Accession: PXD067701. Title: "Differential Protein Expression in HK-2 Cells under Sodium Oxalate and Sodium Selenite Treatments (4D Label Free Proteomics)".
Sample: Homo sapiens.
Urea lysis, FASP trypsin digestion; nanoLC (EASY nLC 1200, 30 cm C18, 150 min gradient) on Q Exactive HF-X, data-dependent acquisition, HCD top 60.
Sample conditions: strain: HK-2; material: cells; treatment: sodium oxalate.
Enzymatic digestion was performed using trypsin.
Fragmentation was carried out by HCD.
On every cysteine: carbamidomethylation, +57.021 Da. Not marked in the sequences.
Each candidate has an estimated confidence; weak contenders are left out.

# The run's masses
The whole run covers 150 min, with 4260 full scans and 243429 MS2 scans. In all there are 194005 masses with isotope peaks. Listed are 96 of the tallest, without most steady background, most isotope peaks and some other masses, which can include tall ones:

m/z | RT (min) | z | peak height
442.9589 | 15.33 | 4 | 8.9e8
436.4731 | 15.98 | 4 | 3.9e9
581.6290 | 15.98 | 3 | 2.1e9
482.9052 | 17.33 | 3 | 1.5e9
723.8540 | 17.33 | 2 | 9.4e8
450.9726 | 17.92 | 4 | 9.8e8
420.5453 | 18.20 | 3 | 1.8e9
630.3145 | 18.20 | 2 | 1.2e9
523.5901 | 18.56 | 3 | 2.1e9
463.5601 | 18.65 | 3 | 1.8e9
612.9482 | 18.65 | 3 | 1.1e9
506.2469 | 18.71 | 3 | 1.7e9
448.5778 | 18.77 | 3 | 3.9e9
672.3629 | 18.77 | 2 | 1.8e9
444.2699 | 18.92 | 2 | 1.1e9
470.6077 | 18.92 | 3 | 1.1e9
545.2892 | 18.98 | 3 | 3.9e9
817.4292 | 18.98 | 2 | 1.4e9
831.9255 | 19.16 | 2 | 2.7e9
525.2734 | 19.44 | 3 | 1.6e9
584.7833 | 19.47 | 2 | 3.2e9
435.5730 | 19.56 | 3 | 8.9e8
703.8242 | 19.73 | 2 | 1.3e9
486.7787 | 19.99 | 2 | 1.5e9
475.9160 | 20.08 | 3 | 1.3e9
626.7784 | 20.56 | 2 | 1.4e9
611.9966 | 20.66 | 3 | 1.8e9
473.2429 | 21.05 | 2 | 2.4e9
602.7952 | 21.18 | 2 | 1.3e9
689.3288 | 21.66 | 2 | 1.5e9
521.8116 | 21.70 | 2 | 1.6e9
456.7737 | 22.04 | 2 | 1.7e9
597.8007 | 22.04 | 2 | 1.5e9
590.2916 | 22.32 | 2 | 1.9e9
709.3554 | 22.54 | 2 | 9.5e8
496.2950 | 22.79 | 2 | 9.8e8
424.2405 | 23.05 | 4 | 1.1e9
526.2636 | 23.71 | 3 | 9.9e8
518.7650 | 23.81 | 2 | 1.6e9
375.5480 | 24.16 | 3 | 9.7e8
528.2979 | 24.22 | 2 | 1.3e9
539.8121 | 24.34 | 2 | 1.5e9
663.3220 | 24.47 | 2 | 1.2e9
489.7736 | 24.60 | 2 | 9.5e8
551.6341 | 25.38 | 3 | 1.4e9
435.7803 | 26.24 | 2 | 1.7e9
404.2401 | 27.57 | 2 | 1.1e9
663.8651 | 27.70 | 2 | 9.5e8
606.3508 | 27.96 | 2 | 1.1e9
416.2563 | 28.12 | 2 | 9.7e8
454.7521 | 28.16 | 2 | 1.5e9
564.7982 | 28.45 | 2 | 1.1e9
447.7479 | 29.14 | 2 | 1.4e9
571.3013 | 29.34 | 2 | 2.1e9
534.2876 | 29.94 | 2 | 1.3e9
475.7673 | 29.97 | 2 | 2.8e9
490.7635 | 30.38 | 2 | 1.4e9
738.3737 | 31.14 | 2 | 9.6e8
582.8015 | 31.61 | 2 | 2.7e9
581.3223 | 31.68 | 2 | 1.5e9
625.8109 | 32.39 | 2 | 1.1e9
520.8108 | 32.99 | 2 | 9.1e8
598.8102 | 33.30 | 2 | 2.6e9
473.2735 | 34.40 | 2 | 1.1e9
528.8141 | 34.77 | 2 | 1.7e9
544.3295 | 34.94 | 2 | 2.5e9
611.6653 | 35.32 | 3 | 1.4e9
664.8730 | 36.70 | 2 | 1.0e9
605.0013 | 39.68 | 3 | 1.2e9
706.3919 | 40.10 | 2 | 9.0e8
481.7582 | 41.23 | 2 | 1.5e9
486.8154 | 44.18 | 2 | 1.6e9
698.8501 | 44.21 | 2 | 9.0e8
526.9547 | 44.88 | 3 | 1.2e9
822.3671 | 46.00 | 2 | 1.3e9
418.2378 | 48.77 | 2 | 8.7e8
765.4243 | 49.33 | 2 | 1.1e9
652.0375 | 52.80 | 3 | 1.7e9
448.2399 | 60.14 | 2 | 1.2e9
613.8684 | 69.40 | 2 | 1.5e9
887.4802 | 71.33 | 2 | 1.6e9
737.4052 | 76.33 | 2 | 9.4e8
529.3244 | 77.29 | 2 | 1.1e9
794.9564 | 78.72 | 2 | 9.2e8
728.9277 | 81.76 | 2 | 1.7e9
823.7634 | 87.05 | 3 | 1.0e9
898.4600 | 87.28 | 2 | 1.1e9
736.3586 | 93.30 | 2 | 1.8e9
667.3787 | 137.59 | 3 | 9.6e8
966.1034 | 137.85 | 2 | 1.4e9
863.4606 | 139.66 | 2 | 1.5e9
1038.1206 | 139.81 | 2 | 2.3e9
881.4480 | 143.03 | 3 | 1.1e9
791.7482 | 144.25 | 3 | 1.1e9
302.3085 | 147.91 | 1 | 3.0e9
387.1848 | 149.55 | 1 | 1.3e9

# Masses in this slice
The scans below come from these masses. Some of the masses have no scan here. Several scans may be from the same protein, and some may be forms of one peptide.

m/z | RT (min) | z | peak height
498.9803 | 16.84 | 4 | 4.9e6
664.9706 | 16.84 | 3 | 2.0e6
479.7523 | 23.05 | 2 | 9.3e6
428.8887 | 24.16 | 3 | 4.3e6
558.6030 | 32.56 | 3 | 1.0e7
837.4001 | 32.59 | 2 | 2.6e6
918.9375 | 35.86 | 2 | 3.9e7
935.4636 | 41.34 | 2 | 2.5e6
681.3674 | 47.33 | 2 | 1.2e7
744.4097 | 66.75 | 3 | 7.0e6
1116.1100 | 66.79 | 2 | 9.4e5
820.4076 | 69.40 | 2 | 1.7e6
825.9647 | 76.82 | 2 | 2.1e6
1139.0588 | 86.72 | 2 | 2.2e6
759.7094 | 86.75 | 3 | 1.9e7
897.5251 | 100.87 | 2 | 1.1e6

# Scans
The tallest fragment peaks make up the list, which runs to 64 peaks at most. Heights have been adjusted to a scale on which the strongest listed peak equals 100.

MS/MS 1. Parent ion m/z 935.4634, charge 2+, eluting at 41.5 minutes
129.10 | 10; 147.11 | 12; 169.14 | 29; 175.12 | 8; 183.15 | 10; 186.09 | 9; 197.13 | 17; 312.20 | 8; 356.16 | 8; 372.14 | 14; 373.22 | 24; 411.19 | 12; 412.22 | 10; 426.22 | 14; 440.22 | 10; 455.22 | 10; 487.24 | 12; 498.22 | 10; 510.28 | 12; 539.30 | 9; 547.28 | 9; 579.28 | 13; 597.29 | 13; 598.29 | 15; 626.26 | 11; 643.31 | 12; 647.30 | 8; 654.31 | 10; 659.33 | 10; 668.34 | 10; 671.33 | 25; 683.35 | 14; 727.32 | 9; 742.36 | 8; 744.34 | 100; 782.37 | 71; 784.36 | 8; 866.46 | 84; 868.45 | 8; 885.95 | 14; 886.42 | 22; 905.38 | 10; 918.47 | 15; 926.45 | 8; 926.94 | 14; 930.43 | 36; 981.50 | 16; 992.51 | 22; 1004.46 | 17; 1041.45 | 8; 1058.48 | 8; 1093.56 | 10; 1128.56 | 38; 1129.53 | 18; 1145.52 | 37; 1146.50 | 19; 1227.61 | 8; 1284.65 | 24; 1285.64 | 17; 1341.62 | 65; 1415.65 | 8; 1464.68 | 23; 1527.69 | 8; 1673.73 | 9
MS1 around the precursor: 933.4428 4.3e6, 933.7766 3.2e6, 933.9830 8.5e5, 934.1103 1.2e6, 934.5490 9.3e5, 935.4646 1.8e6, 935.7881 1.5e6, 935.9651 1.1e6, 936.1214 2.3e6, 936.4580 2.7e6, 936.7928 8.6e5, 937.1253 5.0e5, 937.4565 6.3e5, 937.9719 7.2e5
Sequence: VPSGNMGVFDPTEIHNR (confidence 0.99)
Source protein: Protein cornichon homolog 4 (CNIH4, Q9P003)
Peak labels: a2 at 169.14, y1 at 175.12, b2 at 197.13, int PSGN at 356.16, y3 at 426.22, b5 at 455.22, y4 at 539.30, b7-NH3 at 626.26, y5 at 668.34, b8 at 742.36, b15-H2O++ at 782.37, y7 at 866.46, parent-H2O++ at 926.45, parent-NH3++ at 926.94, y8 at 981.50, b10 at 1004.46, y9 at 1128.56, y10 at 1227.61, y11 at 1284.65, y12 at 1415.65

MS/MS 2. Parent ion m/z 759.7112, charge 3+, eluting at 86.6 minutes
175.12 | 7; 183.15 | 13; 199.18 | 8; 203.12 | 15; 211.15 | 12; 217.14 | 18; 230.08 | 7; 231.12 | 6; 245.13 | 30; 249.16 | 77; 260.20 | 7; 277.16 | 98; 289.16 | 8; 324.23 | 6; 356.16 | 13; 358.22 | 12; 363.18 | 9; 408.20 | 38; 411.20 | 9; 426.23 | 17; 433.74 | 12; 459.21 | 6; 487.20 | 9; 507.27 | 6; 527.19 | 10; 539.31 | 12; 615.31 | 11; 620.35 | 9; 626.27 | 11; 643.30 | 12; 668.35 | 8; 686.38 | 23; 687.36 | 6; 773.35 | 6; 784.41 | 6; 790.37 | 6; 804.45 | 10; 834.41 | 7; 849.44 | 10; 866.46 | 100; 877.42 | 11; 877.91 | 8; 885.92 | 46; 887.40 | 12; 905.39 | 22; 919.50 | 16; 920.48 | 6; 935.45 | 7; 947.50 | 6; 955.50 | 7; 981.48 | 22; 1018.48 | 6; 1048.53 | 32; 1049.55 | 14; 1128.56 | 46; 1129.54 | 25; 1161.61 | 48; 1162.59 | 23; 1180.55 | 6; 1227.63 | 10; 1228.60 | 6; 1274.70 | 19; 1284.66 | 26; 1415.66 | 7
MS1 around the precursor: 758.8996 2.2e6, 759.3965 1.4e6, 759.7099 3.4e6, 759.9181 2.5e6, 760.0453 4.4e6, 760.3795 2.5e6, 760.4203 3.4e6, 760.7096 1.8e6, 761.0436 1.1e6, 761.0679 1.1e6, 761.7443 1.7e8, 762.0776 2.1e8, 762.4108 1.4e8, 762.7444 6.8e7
Against scan 1, the neutral mass is about 407.20 Da heavier. Recurring here: scan 1's y3, y4, y5, y7, y8, y9, y10 and y11.
Sequence: YIMVPSGNMGVFDPTEIHNR (confidence 0.99)
Source protein: Protein cornichon homolog 4 (CNIH4, Q9P003)
Peak labels: y1 at 175.12, int MV-CO at 203.12, int MV at 231.12, a2 at 249.16, b2 at 277.16, y2 at 289.16, int PSGN at 356.16, b3 at 408.20, y3 at 426.23, y7++ at 433.74, int PSGNM at 487.20, b4 at 507.27, y4 at 539.31, y5 at 668.35, y7-NH3 at 849.44, y7 at 866.46, y16-NH3++ at 877.42, y16++ at 885.92, y17++ at 935.45, y8 at 981.48, y19-H2O++ at 1048.53, y9 at 1128.56, y10 at 1227.63, y11 at 1284.66

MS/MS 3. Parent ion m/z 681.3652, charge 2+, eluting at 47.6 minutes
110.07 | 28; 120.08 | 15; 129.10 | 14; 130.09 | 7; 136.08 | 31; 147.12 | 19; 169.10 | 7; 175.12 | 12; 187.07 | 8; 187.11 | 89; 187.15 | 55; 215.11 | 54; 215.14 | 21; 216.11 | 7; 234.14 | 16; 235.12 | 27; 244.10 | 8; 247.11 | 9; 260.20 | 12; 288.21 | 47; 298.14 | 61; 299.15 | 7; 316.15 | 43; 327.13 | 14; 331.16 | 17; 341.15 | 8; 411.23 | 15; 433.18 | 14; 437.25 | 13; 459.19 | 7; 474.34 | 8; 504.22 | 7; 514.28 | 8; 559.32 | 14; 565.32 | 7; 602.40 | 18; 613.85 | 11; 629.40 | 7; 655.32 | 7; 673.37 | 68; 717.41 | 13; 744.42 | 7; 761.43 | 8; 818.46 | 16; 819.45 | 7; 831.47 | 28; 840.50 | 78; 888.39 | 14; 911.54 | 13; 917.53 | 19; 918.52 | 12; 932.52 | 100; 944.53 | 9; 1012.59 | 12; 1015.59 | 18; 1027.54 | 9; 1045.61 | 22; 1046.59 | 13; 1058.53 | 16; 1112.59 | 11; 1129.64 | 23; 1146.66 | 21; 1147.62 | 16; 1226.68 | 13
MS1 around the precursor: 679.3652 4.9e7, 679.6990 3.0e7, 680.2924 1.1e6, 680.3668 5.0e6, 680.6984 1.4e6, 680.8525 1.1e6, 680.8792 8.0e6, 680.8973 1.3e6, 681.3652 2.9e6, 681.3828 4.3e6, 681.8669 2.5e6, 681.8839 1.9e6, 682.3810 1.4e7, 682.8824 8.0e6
Sequence: DAYTAPALPSSIR (confidence 0.99)
Source protein: Polymerase delta-interacting protein 3 (POLDIP3, Q9BY77)
Peak labels: imm Y at 136.08, y1 at 175.12, b2 at 187.07, y2 at 288.21, b4-H2O at 433.18, b5-H2O at 504.22, y5 at 559.32, y8 at 840.50, y9 at 911.54, y10 at 1012.59

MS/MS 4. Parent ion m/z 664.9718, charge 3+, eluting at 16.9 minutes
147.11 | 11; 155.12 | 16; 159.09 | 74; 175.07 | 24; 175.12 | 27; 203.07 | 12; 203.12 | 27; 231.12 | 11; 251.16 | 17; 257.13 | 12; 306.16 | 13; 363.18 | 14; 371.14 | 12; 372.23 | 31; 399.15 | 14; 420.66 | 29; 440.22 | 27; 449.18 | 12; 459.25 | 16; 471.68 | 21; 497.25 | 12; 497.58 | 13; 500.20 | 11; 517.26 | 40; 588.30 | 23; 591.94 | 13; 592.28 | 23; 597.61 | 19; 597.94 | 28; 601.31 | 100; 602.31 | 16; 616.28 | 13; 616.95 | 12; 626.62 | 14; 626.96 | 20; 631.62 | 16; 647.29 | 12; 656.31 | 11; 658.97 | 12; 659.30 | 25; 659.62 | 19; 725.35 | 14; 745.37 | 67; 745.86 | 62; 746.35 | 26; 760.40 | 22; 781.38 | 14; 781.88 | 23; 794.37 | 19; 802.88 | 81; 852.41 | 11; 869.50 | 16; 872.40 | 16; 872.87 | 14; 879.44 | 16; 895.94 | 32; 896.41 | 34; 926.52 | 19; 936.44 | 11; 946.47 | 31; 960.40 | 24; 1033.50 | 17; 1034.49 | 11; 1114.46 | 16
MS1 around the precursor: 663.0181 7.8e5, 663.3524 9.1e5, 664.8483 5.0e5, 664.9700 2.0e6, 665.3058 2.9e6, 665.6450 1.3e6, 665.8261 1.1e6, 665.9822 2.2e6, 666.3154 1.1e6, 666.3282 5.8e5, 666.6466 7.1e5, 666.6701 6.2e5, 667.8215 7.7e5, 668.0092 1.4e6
Sequence: DSWDGNREPGPGHEHFR (confidence 0.99)
Source protein: pre-mRNA 3' end processing protein WDR33 (WDR33, Q9C0J8)
Peak labels: imm W at 159.09, a2 at 175.07, y1 at 175.12, b2 at 203.07, y5++ at 363.18, b3-H2O at 371.14, y7++ at 440.22, y3 at 459.25, b8-H2O++ at 471.68, int NREP at 497.25, y9++ at 517.26, y4 at 588.30, y15+++ at 597.61, y15+++ iso1 at 597.94, parent-H2O+++ at 658.97, parent-NH3+++ at 659.30, y5 at 725.35, y13++ at 745.37, y14-NH3++ at 794.37, y14++ at 802.88, y7 at 879.44, y15++ at 895.94, y8 at 936.44, b8 at 960.40, y9 at 1033.50, b10 at 1114.46

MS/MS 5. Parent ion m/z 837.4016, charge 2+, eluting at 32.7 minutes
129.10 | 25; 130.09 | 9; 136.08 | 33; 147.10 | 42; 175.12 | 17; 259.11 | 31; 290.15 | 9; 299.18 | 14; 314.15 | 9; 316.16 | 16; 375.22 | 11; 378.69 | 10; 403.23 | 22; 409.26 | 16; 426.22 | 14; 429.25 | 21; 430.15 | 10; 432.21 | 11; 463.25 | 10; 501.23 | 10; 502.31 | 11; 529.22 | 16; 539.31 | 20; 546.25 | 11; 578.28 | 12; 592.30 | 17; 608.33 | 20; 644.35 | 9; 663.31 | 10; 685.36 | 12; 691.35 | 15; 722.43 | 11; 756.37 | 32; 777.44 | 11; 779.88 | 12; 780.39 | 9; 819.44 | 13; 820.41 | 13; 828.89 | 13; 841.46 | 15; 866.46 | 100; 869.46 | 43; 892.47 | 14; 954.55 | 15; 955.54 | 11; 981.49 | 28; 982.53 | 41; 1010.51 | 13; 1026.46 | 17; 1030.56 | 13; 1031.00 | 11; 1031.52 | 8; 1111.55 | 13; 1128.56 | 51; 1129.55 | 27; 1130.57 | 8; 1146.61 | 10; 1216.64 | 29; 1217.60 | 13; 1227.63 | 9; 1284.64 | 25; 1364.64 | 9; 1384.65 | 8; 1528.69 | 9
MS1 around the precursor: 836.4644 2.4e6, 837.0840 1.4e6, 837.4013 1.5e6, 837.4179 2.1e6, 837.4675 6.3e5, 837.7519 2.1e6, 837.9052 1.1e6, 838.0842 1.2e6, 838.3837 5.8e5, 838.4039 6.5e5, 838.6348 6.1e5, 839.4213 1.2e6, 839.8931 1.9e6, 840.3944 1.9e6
Against scan 1, this peptide measures about 196.12 Da lighter. Shared peaks include scan 1's y1, y3, y4, y7, y8, y9, y10 and y11. Shifted by that mass: that scan's b5 to 259.11 (b3 here).
Sequence: SGNMGVFDPTEIHNR (confidence 0.99)
Source protein: Protein cornichon homolog 4 (CNIH4, Q9P003)
Peak labels: y1 at 175.12, b3 at 259.11, y3 at 426.22, b5-NH3 at 430.15, b6-NH3 at 529.22, y4 at 539.31, b6 at 546.25, y13-H2O++ at 756.37, parent-NH3++ at 828.89, y7 at 866.46, y8 at 981.49, y9-NH3 at 1111.55, y9 at 1128.56, y10 at 1227.63, y11 at 1284.64

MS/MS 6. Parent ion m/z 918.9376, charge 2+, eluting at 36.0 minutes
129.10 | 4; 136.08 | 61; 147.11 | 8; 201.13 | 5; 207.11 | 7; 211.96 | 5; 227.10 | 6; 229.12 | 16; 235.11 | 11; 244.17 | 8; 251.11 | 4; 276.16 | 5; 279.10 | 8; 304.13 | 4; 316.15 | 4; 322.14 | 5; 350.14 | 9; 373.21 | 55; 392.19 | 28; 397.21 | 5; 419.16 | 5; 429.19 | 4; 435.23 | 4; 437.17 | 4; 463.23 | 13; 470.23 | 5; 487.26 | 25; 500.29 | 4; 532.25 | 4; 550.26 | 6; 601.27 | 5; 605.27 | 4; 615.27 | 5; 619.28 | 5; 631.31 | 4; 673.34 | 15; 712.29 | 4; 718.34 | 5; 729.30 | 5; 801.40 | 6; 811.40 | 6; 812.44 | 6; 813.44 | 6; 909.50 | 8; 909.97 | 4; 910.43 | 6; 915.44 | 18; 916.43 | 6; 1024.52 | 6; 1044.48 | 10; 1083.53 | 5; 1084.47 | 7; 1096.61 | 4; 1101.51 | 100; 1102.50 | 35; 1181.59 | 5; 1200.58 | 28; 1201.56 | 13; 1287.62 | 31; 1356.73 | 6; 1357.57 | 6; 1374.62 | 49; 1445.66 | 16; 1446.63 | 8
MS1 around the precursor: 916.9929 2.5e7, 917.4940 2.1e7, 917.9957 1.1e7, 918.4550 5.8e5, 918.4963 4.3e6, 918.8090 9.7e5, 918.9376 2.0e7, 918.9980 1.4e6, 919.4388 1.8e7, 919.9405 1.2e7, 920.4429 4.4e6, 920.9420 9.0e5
Sequence: DLASYSVVM(ox)VDEAHER (confidence 0.50)
Source protein: Pre-mRNA-splicing factor ATP-dependent RNA helicase DHX16 (DHX16, O60231), if the peptide is right
Peak labels: imm Y at 136.08, a2 at 201.13, b2 at 229.12, int ASY-H2O at 304.13, int ASY at 322.14, int LASY at 435.23, b5-H2O at 532.25, b5 at 550.26, b6-H2O at 619.28, b7-H2O at 718.34, parent-NH3++ at 910.43, y9 at 1101.51, y10 at 1200.58, y11 at 1287.62

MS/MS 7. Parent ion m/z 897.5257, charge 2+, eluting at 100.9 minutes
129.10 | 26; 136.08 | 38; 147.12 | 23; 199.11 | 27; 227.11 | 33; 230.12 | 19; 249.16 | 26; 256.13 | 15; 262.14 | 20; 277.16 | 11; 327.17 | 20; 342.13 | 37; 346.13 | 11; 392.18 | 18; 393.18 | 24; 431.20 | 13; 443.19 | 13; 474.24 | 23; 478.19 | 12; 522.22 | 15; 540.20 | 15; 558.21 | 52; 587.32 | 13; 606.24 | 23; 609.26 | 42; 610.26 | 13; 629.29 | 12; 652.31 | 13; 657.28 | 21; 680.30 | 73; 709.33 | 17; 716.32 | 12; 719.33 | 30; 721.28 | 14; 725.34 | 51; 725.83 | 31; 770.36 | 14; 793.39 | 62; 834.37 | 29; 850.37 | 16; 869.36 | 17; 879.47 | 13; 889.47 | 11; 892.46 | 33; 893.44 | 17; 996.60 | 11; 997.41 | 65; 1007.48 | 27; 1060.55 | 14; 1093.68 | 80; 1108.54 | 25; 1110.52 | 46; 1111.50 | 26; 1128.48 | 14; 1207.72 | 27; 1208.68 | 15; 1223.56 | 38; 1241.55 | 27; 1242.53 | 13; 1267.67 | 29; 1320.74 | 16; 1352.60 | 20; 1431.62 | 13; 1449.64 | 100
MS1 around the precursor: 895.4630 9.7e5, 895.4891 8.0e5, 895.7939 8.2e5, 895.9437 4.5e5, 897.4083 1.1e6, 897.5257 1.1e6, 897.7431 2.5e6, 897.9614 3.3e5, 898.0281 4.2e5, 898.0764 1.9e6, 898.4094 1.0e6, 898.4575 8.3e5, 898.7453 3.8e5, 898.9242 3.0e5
Sequence: SPAAFINPPIGTVTPALK (confidence 0.80)
Source protein: Polymerase delta-interacting protein 3 (POLDIP3, Q9BY77), if the peptide is right
Peak labels: y1-H2O at 129.10, y1 at 147.12, b3 at 256.13, b4 at 327.17, b5 at 474.24, b6 at 587.32, y10 at 996.60, y11 at 1093.68, y12 at 1207.72

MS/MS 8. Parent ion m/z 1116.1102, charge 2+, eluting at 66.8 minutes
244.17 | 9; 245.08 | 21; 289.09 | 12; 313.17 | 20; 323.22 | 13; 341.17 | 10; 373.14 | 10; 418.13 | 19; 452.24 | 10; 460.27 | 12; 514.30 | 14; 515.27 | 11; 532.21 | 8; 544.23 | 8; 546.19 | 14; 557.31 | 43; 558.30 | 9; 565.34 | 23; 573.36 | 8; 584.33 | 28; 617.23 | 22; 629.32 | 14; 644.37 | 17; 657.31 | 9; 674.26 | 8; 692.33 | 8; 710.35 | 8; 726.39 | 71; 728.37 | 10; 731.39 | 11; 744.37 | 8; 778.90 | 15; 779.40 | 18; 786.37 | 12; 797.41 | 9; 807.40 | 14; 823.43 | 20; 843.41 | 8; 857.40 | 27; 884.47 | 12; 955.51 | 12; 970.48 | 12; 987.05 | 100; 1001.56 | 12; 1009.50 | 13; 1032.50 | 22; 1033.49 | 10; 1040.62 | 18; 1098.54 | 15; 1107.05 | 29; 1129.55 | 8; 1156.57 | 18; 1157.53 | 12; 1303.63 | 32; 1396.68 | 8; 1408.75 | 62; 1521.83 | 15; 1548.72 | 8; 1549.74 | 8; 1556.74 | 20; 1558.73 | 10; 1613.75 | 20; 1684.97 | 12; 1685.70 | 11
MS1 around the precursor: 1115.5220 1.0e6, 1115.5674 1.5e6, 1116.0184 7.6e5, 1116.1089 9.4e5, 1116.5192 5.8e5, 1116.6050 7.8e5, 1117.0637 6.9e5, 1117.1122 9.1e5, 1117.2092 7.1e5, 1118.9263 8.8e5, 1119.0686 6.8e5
Sequence: EEPPKELPAAEPVLSPLEGTK (confidence 0.90)
Source protein: Polymerase delta-interacting protein 3 (POLDIP3, Q9BY77)
Peak labels: int PPKEL at 565.34, y6 at 644.37, b6-H2O at 692.33, b6 at 710.35, y7 at 731.39, b7 at 823.43, b18-NH3++ at 955.51, y19++ at 987.05, y10 at 1040.62, y14 at 1408.75, y15 at 1521.83

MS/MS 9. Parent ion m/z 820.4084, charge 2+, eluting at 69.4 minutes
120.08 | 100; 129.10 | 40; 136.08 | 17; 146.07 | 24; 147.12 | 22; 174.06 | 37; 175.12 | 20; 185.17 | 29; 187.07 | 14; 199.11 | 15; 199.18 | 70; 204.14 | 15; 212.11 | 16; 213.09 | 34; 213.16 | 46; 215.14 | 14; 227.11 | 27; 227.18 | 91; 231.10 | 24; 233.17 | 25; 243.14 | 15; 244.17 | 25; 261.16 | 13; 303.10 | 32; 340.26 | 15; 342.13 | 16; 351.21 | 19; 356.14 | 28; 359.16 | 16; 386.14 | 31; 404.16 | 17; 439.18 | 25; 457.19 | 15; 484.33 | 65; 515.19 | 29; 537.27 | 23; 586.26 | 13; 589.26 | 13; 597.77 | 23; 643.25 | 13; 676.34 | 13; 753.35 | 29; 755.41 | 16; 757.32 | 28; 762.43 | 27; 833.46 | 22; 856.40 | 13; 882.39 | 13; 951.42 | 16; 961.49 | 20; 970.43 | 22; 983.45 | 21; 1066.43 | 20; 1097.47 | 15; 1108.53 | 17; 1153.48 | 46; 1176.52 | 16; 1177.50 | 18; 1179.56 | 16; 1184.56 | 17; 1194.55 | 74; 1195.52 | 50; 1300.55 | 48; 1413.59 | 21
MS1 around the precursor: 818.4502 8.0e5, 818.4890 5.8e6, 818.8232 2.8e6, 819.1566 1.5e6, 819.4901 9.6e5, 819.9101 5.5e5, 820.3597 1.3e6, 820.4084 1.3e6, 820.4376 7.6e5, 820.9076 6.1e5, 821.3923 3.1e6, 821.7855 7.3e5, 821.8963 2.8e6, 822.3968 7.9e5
Sequence: LIIFSDCDMNNAVK (confidence 0.99)
Source protein: 4-trimethylaminobutyraldehyde dehydrogenase (ALDH9A1, P49189)
Peak labels: imm F at 120.08, y1-H2O at 129.10, y1 at 147.12, a2 at 199.18, b2 at 227.18, b3 at 340.26, y8 at 951.42, y10 at 1153.48, y11 at 1300.55

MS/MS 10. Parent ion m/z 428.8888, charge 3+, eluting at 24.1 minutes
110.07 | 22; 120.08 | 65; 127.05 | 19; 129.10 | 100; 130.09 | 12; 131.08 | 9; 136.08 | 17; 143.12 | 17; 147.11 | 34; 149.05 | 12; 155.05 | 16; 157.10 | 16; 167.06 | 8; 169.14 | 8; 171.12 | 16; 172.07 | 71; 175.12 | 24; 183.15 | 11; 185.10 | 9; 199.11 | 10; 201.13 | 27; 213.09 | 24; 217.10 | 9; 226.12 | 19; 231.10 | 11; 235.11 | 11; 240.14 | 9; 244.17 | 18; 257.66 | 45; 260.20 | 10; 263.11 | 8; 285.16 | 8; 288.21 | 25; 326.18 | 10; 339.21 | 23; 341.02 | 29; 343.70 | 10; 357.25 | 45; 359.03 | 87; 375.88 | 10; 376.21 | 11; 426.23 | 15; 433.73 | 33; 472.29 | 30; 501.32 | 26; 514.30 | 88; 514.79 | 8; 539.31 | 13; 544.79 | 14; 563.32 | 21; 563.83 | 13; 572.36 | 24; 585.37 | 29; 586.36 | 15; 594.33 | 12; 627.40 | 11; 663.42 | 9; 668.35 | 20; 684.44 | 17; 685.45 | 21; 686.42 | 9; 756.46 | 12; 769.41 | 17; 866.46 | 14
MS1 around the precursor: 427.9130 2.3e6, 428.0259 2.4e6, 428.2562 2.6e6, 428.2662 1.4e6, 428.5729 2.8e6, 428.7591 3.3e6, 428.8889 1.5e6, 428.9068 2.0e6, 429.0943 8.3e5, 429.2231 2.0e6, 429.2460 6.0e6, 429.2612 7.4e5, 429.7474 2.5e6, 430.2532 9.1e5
Relative to scan 5, this peptide measures about 389.14 Da lighter. Shared peaks include scan 5's y1, y3, y4 and y7.
Sequence: GVFDPTEIHNR (confidence 0.98)
Source protein: Protein cornichon homolog 4 (CNIH4, Q9P003)
Peak labels: imm H at 110.07, imm F at 120.08, a2 at 129.10, b2 at 157.10, y1 at 175.12, y3 at 426.23, y7++ at 433.73, y4 at 539.31, y5 at 668.35, y6 at 769.41, y7 at 866.46

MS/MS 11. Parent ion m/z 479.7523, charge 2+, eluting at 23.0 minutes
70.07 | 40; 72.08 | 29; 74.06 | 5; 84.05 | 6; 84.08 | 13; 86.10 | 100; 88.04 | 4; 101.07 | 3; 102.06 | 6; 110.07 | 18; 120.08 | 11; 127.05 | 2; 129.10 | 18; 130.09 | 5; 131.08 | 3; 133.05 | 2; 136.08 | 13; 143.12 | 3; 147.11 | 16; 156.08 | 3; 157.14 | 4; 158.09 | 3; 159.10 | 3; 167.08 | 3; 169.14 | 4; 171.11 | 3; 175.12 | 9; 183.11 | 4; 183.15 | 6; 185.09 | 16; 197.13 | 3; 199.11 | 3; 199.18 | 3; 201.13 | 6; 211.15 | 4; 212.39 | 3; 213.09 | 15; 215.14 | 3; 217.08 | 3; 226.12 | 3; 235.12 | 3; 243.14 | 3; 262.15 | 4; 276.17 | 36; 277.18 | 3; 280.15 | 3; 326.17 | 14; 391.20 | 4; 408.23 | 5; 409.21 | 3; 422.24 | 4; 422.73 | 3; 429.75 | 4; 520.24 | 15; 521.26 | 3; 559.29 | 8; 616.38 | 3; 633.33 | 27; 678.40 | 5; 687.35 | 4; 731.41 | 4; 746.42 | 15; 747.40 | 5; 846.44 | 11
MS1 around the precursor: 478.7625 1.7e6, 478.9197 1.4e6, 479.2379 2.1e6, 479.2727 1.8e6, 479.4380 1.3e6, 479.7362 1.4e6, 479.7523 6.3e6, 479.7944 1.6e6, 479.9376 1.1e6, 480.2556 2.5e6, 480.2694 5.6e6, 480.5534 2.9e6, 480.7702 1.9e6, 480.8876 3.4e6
Sequence: DPLLEDTR (confidence 0.99)
Source protein: 4-trimethylaminobutyraldehyde dehydrogenase (ALDH9A1, P49189)
Peak labels: imm P at 70.07, imm T at 74.06, imm E-H2O at 84.05, imm L/I at 86.10, a1 at 88.04, imm E at 102.06, y1-NH3 at 158.09, y1 at 175.12, int PL-CO at 183.15, a2 at 185.09, int PL at 211.15, b2 at 213.09, int LE-CO at 215.14, int DT at 217.08, int LE at 243.14, y2 at 276.17, b3 at 326.17, y3 at 391.20, y7++ at 422.24, y4 at 520.24, y5 at 633.33, y6 at 746.42

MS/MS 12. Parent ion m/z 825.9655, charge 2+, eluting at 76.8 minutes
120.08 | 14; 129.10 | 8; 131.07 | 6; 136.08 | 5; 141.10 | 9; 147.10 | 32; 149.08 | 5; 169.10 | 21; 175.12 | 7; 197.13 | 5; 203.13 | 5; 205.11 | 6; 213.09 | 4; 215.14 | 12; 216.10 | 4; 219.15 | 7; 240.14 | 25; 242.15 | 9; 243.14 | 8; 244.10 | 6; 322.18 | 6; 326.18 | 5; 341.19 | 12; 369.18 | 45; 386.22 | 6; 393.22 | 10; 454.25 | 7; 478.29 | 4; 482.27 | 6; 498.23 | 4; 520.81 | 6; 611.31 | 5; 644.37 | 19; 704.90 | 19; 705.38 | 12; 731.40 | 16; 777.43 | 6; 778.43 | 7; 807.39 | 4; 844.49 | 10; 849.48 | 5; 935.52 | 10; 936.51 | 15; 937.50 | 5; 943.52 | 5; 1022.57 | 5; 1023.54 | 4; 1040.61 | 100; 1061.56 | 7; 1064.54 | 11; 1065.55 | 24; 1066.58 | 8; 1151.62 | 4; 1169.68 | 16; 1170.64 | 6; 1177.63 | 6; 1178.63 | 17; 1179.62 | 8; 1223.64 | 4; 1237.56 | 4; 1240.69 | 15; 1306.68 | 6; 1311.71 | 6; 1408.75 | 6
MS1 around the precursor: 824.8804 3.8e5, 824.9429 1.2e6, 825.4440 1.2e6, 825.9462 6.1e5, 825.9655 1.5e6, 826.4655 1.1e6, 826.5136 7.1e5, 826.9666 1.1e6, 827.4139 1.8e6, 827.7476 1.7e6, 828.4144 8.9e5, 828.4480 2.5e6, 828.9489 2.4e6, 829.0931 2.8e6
Against scan 8, the neutral mass is about 580.29 Da lighter. Shared peaks include scan 8's y6, y7 and y10. Shifted by that mass: scan 8's b7 to 243.14 (b2 here).
Sequence: ELPAAEPVLSPLEGTK (confidence 0.99)
Source protein: Polymerase delta-interacting protein 3 (POLDIP3, Q9BY77)
Peak labels: y1-H2O at 129.10, a2 at 215.14, int PAA at 240.14, b2 at 243.14, b3-H2O at 322.18, int EPV at 326.18, int PAAE at 369.18, b4-H2O at 393.22, b5 at 482.27, y10++ at 520.81, b6 at 611.31, y6 at 644.37, y14++ at 704.90, y7 at 731.40, y8 at 844.49, y10 at 1040.61, y12 at 1240.69

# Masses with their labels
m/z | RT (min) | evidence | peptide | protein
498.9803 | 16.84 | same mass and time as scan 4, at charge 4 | DSWDGNREPGPGHEHFR | WDR33
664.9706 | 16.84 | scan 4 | DSWDGNREPGPGHEHFR | WDR33
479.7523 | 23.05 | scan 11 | DPLLEDTR | ALDH9A1
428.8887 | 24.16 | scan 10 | GVFDPTEIHNR | CNIH4
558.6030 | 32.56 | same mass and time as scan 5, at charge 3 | SGNMGVFDPTEIHNR | CNIH4
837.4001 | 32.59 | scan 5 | SGNMGVFDPTEIHNR | CNIH4
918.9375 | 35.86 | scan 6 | DLASYSVVM(ox)VDEAHER (uncertain) | DHX16, if the peptide is right
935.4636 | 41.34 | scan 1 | VPSGNMGVFDPTEIHNR | CNIH4
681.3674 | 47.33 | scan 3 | DAYTAPALPSSIR | POLDIP3
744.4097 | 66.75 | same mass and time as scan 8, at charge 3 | EEPPKELPAAEPVLSPLEGTK | POLDIP3
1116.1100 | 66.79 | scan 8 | EEPPKELPAAEPVLSPLEGTK | POLDIP3
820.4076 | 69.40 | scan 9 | LIIFSDCDMNNAVK | ALDH9A1
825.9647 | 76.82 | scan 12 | ELPAAEPVLSPLEGTK | POLDIP3
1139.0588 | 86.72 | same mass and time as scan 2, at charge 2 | YIMVPSGNMGVFDPTEIHNR | CNIH4
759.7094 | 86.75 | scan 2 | YIMVPSGNMGVFDPTEIHNR | CNIH4
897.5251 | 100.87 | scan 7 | SPAAFINPPIGTVTPALK (uncertain) | POLDIP3, if the peptide is right

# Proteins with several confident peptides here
- Scans 1, 2, 5 and 10: 4 peptides of Protein cornichon homolog 4 (CNIH4, Q9P003). These scans cover residues 85-104 of its 139 residues.
- Scans 3, 8 and 12: 3 peptides of Polymerase delta-interacting protein 3 (POLDIP3, Q9BY77). These scans cover residues 234-246 and 261-281 of its 421 residues. Scan 7 may belong here too.
- Scans 9 and 11: 2 peptides of 4-trimethylaminobutyraldehyde dehydrogenase (ALDH9A1, P49189). These scans cover residues 261-274 and 319-326 of its 494 residues.